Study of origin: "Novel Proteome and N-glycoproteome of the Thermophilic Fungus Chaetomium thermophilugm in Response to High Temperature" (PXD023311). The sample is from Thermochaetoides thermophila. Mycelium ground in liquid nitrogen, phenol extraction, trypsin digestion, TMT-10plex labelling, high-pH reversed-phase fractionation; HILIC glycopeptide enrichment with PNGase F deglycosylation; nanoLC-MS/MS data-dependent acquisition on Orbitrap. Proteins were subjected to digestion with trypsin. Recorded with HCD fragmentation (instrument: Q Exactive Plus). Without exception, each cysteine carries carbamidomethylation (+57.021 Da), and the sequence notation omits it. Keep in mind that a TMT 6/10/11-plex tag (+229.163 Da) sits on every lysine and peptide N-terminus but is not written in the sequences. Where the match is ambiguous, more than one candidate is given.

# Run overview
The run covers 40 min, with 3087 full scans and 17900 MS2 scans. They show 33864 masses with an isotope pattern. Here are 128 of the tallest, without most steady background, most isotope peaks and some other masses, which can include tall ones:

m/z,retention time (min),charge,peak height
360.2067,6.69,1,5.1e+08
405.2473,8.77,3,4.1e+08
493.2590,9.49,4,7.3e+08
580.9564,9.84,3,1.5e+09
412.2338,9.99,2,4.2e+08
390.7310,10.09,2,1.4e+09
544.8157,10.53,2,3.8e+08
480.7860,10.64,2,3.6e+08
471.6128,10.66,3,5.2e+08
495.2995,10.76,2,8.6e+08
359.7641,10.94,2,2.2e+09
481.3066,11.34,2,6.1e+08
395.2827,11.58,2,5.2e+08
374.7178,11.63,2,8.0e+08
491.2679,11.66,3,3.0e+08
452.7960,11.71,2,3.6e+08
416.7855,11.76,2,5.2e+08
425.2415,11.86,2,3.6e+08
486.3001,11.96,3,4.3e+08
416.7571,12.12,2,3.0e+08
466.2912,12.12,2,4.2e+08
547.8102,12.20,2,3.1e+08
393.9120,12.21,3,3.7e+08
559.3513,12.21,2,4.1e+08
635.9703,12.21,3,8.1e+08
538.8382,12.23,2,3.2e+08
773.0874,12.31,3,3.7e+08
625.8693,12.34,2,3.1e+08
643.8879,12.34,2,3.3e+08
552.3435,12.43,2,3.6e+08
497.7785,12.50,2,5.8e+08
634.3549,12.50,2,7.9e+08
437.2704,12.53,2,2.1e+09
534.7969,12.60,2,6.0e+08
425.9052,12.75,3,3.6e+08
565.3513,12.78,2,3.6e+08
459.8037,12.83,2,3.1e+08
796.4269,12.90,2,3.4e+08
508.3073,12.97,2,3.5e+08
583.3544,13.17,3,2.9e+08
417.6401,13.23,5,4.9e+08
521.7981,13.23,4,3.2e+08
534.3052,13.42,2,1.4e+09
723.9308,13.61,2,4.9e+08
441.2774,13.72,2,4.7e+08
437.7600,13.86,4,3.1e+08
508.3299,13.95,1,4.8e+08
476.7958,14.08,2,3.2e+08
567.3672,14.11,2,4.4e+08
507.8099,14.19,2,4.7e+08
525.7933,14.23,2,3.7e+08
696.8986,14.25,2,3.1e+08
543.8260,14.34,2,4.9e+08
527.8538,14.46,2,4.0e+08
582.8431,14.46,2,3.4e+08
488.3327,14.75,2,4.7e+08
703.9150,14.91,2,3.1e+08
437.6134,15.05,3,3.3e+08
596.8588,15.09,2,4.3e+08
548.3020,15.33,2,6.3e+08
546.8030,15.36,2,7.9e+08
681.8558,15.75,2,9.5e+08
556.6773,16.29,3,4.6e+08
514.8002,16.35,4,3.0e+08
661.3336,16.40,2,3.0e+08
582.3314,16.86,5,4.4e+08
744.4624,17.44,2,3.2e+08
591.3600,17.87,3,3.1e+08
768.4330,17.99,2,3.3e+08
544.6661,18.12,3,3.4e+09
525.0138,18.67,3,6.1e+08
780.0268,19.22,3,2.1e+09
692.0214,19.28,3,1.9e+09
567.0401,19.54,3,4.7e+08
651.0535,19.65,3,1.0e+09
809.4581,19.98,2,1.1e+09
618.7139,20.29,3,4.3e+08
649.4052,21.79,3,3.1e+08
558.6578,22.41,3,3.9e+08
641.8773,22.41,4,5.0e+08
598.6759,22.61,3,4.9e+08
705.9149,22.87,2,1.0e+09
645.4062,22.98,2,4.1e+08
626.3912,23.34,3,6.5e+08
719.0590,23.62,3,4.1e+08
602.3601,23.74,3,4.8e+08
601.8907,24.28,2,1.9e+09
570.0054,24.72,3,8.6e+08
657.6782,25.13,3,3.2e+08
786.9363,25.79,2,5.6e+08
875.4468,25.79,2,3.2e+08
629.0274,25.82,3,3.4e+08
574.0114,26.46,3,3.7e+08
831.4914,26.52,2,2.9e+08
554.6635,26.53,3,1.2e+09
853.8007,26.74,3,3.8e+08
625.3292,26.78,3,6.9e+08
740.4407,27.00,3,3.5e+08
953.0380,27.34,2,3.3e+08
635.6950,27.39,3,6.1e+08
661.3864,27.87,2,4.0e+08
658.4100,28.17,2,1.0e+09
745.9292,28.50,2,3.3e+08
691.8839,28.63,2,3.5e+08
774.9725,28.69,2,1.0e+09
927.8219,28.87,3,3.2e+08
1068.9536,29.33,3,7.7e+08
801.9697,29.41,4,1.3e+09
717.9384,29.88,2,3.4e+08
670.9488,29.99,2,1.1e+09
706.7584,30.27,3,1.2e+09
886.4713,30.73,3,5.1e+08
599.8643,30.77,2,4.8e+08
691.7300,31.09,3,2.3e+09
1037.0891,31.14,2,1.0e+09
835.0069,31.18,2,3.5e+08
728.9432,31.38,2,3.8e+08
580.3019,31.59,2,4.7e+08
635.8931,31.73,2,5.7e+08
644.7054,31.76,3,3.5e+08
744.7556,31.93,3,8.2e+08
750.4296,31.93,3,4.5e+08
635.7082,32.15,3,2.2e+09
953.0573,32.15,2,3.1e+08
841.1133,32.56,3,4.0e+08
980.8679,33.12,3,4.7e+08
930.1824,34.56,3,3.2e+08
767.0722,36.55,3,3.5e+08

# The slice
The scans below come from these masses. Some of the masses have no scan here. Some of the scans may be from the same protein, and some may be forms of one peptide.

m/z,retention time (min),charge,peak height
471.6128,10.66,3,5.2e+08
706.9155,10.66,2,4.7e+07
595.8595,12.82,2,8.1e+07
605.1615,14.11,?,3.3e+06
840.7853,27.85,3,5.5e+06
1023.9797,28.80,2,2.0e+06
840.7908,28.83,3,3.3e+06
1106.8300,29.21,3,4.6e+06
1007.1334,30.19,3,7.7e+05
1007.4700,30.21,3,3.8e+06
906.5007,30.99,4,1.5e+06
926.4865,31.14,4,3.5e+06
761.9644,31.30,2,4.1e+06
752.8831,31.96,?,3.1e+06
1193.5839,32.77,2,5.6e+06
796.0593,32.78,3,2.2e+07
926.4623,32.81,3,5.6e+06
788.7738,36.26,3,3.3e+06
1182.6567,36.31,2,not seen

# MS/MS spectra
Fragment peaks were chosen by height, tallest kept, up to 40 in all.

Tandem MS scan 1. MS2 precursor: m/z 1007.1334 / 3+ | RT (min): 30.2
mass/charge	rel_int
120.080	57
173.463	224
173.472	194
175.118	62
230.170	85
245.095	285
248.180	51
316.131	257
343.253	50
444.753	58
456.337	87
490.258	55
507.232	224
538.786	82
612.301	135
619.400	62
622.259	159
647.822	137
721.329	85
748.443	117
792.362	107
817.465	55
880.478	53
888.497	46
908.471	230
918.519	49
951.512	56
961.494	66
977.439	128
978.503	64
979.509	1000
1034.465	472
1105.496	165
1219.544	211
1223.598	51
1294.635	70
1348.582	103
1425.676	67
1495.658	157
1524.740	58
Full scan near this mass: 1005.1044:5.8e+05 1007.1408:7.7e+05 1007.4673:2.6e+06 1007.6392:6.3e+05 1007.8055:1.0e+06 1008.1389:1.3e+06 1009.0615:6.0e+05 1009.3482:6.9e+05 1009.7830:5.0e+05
Best candidate: ILYECAPM(ox)AMVFENAGGQAVDSNMR (99%)
Explained peaks: 120.080: imm. F | 175.118: y1 | 230.170: intact tag | 245.095: int(PM(ox)) | 316.131: int(APM(ox)) | 343.253: b1 | 456.337: b2 | 507.232: y4 | 619.400: b3 | 622.259: y5 | 721.329: y6 | 748.443: b4 | 792.362: y7 | 880.478: a5 | 908.471: b5 | 951.512: a6 | 961.494: b6-H2O | 977.439: y9 | 979.509: b6 | 1034.465: y10 | 1105.496: y11 | 1219.544: y12 | 1223.598: b8 | 1294.635: b9 | 1348.582: y13 | 1425.676: b10 | 1495.658: y14 | 1524.740: b11

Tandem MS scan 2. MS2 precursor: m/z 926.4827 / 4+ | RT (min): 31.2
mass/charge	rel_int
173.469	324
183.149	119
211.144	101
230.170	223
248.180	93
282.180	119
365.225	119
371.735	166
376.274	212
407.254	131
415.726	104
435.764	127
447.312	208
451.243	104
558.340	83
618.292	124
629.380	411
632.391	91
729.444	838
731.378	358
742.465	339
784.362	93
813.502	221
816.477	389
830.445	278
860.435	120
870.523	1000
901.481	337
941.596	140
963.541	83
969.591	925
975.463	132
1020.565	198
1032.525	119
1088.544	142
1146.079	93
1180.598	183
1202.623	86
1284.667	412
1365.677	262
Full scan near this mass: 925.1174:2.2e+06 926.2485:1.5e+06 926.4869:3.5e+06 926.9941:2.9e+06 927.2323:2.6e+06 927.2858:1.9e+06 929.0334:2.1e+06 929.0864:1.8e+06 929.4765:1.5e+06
Best candidate: VATGALAGVPIAGCLGDQSSALVGQCGFSPGQAK (90%)
Explained peaks: 183.149: int(PI-CO) | 211.144: int(PI) | 230.170: intact tag | 282.180: int(PIA) | 365.225: y5²⁺ | 376.274: y1 | 447.312: y2 | 558.340: b4 | 629.380: b5 | 632.391: y4 | 729.444: y5 | 742.465: b6 | 813.502: b7 | 816.477: y6 | 870.523: b8 | 941.596: a9 | 963.541: y7 | 969.591: b9 | 1020.565: y8 | 1180.598: y9 | 1365.677: y11

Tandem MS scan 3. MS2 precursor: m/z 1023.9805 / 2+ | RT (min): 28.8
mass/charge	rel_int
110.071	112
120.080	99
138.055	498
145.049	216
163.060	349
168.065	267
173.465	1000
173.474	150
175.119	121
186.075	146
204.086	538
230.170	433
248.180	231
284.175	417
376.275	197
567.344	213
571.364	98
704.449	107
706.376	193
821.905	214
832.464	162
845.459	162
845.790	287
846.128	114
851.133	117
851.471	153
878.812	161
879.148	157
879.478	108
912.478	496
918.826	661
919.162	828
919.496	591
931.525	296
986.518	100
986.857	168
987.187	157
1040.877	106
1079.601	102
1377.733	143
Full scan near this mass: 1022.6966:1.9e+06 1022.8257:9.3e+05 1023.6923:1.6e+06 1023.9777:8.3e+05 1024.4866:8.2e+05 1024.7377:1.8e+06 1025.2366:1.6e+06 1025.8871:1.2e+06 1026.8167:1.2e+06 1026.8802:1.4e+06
Best candidate: unidentified

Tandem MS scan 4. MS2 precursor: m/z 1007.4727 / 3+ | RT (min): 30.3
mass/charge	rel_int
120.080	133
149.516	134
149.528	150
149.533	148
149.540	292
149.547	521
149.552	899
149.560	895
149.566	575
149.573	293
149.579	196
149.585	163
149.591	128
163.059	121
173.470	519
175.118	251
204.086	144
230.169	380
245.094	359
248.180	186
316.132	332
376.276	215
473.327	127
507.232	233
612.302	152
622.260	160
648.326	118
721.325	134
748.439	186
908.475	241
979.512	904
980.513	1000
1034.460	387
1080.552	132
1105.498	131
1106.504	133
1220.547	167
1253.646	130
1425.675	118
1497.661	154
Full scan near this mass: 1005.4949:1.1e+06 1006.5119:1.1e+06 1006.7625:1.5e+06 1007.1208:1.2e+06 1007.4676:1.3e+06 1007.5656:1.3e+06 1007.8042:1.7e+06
Best candidate: ILYECAPM(ox)AMVFENAGGQAVDSNMR with an M+1 precursor (75%) / ILYECAPMAM(ox)VFENAGGQAVDSNMR with an M+1 precursor (5%) / ILYECAPM(ox)AMVFEN(deam)AGGQAVDSNMR (5%)
Explained peaks (best match): 120.080: imm. F | 175.118: y1 | 230.169: intact tag | 316.132: int(APM(ox)) | 507.232: y4 | 622.260: y5 | 721.325: y6 | 748.439: b4 | 908.475: b5 | 979.512: b6 | 980.513: b6 iso1 | 1034.460: y10 | 1105.498: y11 | 1106.504: y11 iso1 | 1425.675: b10

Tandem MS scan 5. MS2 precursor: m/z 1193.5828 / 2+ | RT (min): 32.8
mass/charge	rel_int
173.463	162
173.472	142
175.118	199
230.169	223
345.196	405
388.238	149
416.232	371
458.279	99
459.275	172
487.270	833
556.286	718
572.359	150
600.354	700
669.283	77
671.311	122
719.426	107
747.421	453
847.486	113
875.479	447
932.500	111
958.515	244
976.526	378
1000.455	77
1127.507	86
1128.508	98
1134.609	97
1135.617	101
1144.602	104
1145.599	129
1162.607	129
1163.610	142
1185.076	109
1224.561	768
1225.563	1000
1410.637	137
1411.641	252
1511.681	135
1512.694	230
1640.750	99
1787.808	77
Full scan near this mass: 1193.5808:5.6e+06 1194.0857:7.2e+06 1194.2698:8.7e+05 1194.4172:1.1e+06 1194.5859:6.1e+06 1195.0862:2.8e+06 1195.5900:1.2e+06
Best candidate: DAALFQTWPGAGAAEDAYFR (99%)
Explained peaks: 175.118: y1 | 230.169: intact tag | 345.196: b1 | 388.238: a2 | 416.232: b2 | 459.275: a3 | 487.270: b3 | 556.286: y4 | 572.359: a4 | 600.354: b4 | 671.311: y5 | 719.426: a5 | 747.421: b5 | 847.486: a6 | 875.479: b6 | 958.515: b7-H2O | 976.526: b7 | 1127.507: y11 | 1128.508: y11 iso1 | 1134.609: a8 | 1135.617: a8 iso1 | 1144.602: b8-H2O | 1145.599: b8-H2O iso1 | 1162.607: b8 | 1163.610: b8 iso1 | 1185.076: p-NH3²⁺ | 1224.561: y12 | 1225.563: y12 iso1 | 1410.637: y13 | 1511.681: y14 | 1512.694: y14 iso1

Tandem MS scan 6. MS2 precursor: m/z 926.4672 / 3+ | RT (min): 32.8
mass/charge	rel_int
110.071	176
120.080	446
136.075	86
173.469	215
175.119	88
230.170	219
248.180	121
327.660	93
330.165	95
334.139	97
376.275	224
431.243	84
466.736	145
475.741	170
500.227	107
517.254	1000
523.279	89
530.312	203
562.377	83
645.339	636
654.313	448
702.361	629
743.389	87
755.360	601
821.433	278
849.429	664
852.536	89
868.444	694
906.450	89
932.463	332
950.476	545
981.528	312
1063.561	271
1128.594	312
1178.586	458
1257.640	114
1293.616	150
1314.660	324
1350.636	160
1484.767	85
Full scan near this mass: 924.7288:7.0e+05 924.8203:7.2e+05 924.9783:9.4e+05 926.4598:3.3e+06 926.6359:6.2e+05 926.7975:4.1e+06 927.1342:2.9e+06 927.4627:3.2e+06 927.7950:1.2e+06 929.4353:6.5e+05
Best candidate: GGSVN(deam)GFTLDNGLGEFILTHPNMR with an M+1 precursor (90%)
Explained peaks: 110.071: imm. H | 120.080: imm. F | 175.119: y1 | 230.170: intact tag | 327.660: y5²⁺ | 330.165: int(TLD) | 334.139: int(GEF) | 431.243: b3 | 500.227: y4-NH3 | 517.254: y4 | 530.312: b4 | 645.339: b5 | 654.313: y5 | 702.361: b6 | 755.360: y6 | 821.433: a7 | 849.429: b7 | 868.444: y7 | 932.463: b8-H2O | 950.476: b8 | 981.528: y8 | 1063.561: b9 | 1128.594: y9 | 1178.586: b10 | 1257.640: y10 | 1314.660: y11 | 1484.767: y13

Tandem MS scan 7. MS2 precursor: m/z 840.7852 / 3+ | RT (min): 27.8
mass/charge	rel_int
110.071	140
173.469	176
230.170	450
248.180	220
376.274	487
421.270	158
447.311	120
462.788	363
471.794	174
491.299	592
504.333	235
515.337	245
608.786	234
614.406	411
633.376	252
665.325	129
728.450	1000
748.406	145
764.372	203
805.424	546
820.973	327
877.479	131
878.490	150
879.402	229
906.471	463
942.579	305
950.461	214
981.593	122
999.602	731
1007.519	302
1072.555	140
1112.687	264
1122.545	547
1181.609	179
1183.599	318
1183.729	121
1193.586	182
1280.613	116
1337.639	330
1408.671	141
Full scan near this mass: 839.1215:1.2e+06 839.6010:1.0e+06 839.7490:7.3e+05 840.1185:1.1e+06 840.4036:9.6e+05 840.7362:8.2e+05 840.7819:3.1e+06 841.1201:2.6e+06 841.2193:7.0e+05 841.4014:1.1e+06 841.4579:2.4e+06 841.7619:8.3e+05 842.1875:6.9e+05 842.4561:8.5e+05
Best candidate: ATLVNLTGLAGSAN(deam)TTGDEQK (99%)
Explained peaks: 230.170: intact tag | 376.274: y1 | 504.333: y2 | 515.337: b3 | 614.406: b4 | 633.376: y3 | 728.450: b5 | 748.406: y4 | 805.424: y5 | 906.471: y6 | 942.579: b7 | 981.593: b8-H2O | 999.602: b8 | 1007.519: y7 | 1112.687: b9 | 1122.545: y8 | 1183.729: b10 | 1193.586: y9 | 1280.613: y10 | 1337.639: y11 | 1408.671: y12

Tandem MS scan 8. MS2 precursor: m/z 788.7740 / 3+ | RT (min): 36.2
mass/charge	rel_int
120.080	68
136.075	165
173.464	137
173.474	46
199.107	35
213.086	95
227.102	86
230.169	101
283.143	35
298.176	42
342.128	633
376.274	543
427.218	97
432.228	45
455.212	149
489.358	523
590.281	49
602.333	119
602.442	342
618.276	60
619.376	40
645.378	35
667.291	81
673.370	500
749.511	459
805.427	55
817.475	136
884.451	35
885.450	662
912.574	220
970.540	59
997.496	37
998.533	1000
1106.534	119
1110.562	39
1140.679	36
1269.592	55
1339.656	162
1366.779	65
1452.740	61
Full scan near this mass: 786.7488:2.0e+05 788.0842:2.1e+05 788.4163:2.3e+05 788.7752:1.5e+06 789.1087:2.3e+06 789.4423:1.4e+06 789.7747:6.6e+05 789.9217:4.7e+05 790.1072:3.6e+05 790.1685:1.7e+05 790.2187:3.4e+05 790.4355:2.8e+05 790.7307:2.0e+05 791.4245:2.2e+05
Best candidate: SN(deam)GLAPDIPEDLYFLIK (98%)
Explained peaks: 120.080: imm. F | 136.075: imm. Y | 199.107: int(PE-CO) | 213.086: int(PD) | 227.102: int(PE) | 230.169: intact tag | 342.128: int(PED) | 376.274: y1 | 432.228: b2 | 455.212: int(DIPE) | 489.358: y2 | 602.333: b4 | 602.442: y3 | 618.276: int(PEDLY) | 645.378: a5 | 667.291: int(PDIPED) | 673.370: b5 | 749.511: y4 | 885.450: b7 | 912.574: y5 | 970.540: a8 | 998.533: b8 | 1140.679: y7 | 1339.656: b11 | 1366.779: y9 | 1452.740: b12

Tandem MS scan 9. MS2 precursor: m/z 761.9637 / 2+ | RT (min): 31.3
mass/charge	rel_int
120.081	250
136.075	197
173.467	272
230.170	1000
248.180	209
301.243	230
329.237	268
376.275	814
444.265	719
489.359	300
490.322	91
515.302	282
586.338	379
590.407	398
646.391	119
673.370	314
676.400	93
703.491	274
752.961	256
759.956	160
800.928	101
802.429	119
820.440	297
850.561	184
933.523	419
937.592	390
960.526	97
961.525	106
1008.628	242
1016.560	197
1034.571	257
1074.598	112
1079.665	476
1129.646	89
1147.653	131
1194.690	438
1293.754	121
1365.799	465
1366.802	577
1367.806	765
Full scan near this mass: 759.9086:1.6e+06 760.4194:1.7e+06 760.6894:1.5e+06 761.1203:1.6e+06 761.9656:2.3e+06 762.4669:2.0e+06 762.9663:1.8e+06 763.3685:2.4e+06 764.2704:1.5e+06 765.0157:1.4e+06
Best candidate: VDAASFLTLK (99%)
Explained peaks: 120.081: imm. F | 230.170: intact tag | 301.243: a1 | 329.237: b1 | 376.275: y1 | 444.265: b2 | 489.359: y2 | 515.302: b3 | 586.338: b4 | 590.407: y3 | 673.370: b5 | 703.491: y4 | 752.961: p-H2O²⁺ | 802.429: b6-H2O | 820.440: b6 | 850.561: y5 | 933.523: b7 | 937.592: y6 | 1008.628: y7 | 1016.560: b8-H2O | 1034.571: b8 | 1079.665: y8 | 1129.646: b9-H2O | 1147.653: b9 | 1194.690: y9

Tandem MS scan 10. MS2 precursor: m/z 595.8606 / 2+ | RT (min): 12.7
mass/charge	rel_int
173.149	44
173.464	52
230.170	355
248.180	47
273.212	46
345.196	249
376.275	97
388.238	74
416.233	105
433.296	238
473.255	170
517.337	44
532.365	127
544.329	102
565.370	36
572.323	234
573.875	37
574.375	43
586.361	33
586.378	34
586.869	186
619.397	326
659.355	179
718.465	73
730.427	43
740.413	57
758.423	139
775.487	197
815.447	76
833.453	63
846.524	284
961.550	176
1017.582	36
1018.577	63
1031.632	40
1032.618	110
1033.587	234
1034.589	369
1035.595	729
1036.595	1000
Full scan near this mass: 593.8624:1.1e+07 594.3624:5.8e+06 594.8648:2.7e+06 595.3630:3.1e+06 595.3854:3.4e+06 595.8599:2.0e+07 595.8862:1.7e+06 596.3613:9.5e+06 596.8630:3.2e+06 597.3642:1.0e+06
Best candidate: DAGVSKR (75%) / none of these (25%)
Explained peaks: 230.170: intact tag | 345.196: b1 | 388.238: a2 | 416.233: b2 | 473.255: b3 | 544.329: a4 | 572.323: b4 | 659.355: b5

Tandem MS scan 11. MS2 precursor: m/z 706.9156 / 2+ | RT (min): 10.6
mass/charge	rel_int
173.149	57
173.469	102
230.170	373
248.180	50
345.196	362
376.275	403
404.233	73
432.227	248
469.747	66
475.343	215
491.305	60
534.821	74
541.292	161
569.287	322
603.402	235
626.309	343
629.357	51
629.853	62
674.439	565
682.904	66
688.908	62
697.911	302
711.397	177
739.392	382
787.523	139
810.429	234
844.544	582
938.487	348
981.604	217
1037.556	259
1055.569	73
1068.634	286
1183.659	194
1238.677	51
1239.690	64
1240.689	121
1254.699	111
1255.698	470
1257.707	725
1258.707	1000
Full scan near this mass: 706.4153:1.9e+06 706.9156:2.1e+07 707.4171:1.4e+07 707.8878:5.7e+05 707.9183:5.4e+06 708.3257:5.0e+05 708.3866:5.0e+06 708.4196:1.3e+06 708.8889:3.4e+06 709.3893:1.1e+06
Best candidate: DSHGIAQVK (99%)
Explained peaks: 230.170: intact tag | 345.196: b1 | 376.275: y1 | 404.233: a2 | 432.227: b2 | 469.747: b7²⁺ | 475.343: y2 | 491.305: y7²⁺ | 534.821: y8²⁺ | 541.292: a3 | 569.287: b3 | 603.402: y3 | 626.309: b4 | 674.439: y4 | 697.911: p-H2O²⁺ | 711.397: a5 | 739.392: b5 | 787.523: y5 | 810.429: b6 | 844.544: y6 | 938.487: b7 | 981.604: y7 | 1037.556: b8 | 1068.634: y8

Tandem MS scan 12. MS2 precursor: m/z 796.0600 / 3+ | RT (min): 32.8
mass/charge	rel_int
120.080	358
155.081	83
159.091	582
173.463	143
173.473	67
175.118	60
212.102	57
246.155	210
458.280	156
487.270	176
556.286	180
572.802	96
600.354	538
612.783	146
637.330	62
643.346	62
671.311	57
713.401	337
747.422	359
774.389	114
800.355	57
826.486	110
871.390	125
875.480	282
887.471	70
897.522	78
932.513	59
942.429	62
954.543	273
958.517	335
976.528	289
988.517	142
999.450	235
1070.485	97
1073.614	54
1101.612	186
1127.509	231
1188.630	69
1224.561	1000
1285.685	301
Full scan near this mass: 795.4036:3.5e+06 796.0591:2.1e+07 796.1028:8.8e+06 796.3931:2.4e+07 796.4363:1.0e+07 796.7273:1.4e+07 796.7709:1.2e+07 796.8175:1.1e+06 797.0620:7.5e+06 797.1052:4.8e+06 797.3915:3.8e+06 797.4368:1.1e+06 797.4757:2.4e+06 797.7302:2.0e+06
Same neutral mass as scan 5, in a different charge state and at about the same time. Shared peaks include that scan's b5, b6, b7, y1, y4, y5, y11 and y12.
Best candidate: DAALFQTWPGAGAAEDAYFR (99%)
Explained peaks: 120.080: imm. F | 155.081: int(PG) | 159.091: imm. W | 175.118: y1 | 487.270: b3 | 556.286: y4 | 600.354: b4 | 612.783: y12²⁺ | 671.311: y5 | 747.422: b5 | 800.355: y6 | 871.390: y7 | 875.480: b6 | 942.429: y8 | 958.517: b7-H2O | 976.528: b7 | 999.450: y9 | 1070.485: y10 | 1127.509: y11 | 1224.561: y12
Another precursor seems to contribute: LDPSAIAGFPTVTLHLYDAR, 3+, precursor 796.10. Ions: 246.155: y2 | 458.280: b2 | 637.330: y5 | 713.401: b5 | 774.389: y6 | 826.486: b6 | 887.471: y7 | 897.522: b7 | 954.543: b8 | 988.517: y8 | 1101.612: b9 | 1188.630: y10 | 1285.685: y11

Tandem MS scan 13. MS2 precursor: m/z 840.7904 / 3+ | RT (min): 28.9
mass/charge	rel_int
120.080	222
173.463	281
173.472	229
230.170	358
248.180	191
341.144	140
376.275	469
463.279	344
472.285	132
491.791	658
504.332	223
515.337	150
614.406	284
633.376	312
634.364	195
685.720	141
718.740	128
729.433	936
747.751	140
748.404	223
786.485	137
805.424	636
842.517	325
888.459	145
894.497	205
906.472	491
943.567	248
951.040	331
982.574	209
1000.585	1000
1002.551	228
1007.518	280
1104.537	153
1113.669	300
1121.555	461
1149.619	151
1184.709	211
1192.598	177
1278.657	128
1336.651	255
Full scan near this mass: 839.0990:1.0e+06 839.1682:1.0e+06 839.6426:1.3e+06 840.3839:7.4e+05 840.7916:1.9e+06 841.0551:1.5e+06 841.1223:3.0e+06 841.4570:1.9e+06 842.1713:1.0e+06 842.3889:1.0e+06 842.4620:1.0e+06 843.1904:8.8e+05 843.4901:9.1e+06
Same precursor as scan 7. A modification may sit on another residue here, which would move the fragments between the two sites. Shared peaks include that scan's b4, y1, y2, y3, y4, y5, y6 and y7.
Best candidate: ATLVN(deam)LTGLAGSANTTGDEQK (99%)
Explained peaks: 230.170: intact tag | 376.275: y1 | 504.332: y2 | 515.337: b3 | 614.406: b4 | 633.376: y3 | 729.433: b5 | 748.404: y4 | 805.424: y5 | 842.517: b6 | 888.459: y6-H2O | 906.472: y6 | 943.567: b7 | 982.574: b8-H2O | 1000.585: b8 | 1007.518: y7 | 1104.537: y8-NH3 | 1113.669: b9 | 1121.555: y8 | 1184.709: b10 | 1192.598: y9 | 1336.651: y11

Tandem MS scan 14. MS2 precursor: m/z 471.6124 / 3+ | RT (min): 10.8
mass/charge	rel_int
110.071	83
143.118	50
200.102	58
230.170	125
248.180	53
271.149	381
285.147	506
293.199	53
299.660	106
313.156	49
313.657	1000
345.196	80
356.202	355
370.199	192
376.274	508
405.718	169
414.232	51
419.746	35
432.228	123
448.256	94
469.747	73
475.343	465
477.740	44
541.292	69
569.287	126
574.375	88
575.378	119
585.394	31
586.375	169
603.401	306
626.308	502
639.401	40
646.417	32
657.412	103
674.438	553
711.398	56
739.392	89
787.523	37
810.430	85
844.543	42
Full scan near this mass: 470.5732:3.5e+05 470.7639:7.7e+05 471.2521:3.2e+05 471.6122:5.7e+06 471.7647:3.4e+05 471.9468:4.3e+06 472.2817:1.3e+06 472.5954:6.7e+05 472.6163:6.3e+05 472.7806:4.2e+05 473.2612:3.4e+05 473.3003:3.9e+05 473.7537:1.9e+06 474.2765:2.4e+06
Same neutral mass as scan 11, in a different charge state and at about the same time. The peaks in common include scan 11's b6, b7²⁺, y1, y2, y3, y4, y5 and y6.
Best candidate: DSHGIAQVK (99%)
Explained peaks: 110.071: imm. H | 200.102: int(AQ) | 230.170: intact tag | 285.147: b3²⁺ | 313.657: b4²⁺ | 345.196: b1 | 370.199: b5²⁺ | 376.274: y1 | 405.718: b6²⁺ | 432.228: b2 | 469.747: b7²⁺ | 475.343: y2 | 541.292: a3 | 569.287: b3 | 585.394: y3-H2O | 586.375: y3-NH3 | 603.401: y3 | 626.308: b4 | 657.412: y4-NH3 | 674.438: y4 | 711.398: a5 | 739.392: b5 | 787.523: y5 | 810.430: b6 | 844.543: y6

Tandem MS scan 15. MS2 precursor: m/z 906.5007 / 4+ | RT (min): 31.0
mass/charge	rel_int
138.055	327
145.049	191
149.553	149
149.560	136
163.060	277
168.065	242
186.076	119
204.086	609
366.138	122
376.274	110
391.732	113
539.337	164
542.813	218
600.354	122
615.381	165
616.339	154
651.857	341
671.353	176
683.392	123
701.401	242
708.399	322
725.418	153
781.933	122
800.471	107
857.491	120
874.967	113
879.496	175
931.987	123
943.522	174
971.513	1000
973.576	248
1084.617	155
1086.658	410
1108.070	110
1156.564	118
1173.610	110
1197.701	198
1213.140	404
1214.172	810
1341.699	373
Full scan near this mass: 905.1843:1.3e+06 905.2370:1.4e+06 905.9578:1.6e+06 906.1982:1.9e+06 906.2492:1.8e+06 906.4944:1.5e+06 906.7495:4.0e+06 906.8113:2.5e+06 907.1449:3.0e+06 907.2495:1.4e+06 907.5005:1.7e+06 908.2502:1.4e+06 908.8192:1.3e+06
Best candidate: N(deam)AALTVGNILPLSSVPEGTVVSNVEEKPGDR with an M+1 precursor (30%) / none of these (70%)
Explained peaks: 600.354: b4 | 671.353: y10-H2O²⁺ | 683.392: b5-H2O | 701.401: b5 | 800.471: b6 | 857.491: b7 | 971.513: y16²⁺ | 1084.617: b9 | 1108.070: y19²⁺ | 1197.701: b10 | 1213.140: y21²⁺ | 1341.699: y10-H2O

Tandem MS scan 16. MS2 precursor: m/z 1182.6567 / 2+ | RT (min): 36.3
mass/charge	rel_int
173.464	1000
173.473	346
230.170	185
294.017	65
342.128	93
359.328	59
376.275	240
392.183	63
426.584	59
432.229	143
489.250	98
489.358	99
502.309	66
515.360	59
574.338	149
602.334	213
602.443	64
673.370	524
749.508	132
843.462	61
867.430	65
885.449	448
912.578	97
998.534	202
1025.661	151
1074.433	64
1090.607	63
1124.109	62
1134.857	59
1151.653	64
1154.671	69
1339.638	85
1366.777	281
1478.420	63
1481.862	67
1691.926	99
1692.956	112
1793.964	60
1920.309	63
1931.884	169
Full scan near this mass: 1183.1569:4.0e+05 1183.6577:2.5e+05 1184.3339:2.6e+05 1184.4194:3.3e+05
Same neutral mass as scan 8, at another charge and at about the same time. The peaks in common include scan 8's b7, b8, y1, y2, y3, y4, y5 and y9.
Best candidate: SN(deam)GLAPDIPEDLYFLIK (98%)
Explained peaks: 230.170: intact tag | 342.128: int(PED) | 376.275: y1 | 392.183: int(DLY) | 432.229: b2 | 489.250: b3 | 489.358: y2 | 574.338: a4 | 602.334: b4 | 602.443: y3 | 673.370: b5 | 749.508: y4 | 867.430: b7-H2O | 885.449: b7 | 912.578: y5 | 998.534: b8 | 1025.661: y6 | 1366.777: y9 | 1691.926: y12

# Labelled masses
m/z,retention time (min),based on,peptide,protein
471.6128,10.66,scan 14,DSHGIAQVK,40S ribosomal protein S13-like protein (G0RZM9)
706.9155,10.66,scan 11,DSHGIAQVK,40S ribosomal protein S13-like protein (G0RZM9)
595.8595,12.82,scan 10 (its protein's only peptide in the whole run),DAGVSKR (uncertain),"BTB domain-containing protein (G0SCE4), if the peptide is right (rests on one peptide)"
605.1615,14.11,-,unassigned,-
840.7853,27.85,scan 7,ATLVNLTGLAGSAN(deam)TTGDEQK,"Fructose-1,6-bisphosphatase (G0SAJ0)"
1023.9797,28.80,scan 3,unassigned,-
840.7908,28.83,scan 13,ATLVN(deam)LTGLAGSANTTGDEQK,"Fructose-1,6-bisphosphatase (G0SAJ0)"
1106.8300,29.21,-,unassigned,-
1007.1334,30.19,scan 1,ILYECAPM(ox)AMVFENAGGQAVDSNMR,"Fructose-1,6-bisphosphatase (G0SAJ0)"
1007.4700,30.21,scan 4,ILYECAPM(ox)AMVFENAGGQAVDSNMR with an M+1 precursor (modification uncertain),"Fructose-1,6-bisphosphatase (G0SAJ0)"
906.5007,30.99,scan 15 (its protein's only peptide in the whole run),N(deam)AALTVGNILPLSSVPEGTVVSNVEEKPGDR with an M+1 precursor (only a guess),"60S ribosomal protein L2-like protein (G0S4P8), if the peptide is right (rests on one peptide)"
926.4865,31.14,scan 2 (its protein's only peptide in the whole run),VATGALAGVPIAGCLGDQSSALVGQCGFSPGQAK,glycerol kinase (G0SAG9) (rests on one peptide)
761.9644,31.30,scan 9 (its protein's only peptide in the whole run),VDAASFLTLK,J domain-containing protein (G0SF21) (rests on one peptide)
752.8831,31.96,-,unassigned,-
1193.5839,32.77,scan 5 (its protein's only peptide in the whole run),DAALFQTWPGAGAAEDAYFR,"Aconitate hydratase, mitochondrial (G0SE79) (rests on one peptide)"
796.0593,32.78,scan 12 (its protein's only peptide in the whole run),DAALFQTWPGAGAAEDAYFR,"Aconitate hydratase, mitochondrial (G0SE79) (rests on one peptide)"
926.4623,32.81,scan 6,GGSVN(deam)GFTLDNGLGEFILTHPNMR with an M+1 precursor,"Fructose-1,6-bisphosphatase (G0SAJ0)"
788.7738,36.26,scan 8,SN(deam)GLAPDIPEDLYFLIK,40S ribosomal protein S13-like protein (G0RZM9)
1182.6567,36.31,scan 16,SN(deam)GLAPDIPEDLYFLIK,40S ribosomal protein S13-like protein (G0RZM9)

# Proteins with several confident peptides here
- Scans 1, 4, 6, 7 and 13: 3 peptides of Fructose-1,6-bisphosphatase (CTHT_0042460, G0SAJ0, Chaetomium thermophilum). These scans cover residues 61-81, 189-212 and 289-313 of its 354 residues.
- Scans 8, 11, 14 and 16: 2 peptides of 40S ribosomal protein S13-like protein (CTHT_0003530, G0RZM9, Chaetomium thermophilum). These scans cover residues 56-64 and 77-93 of its 151 residues.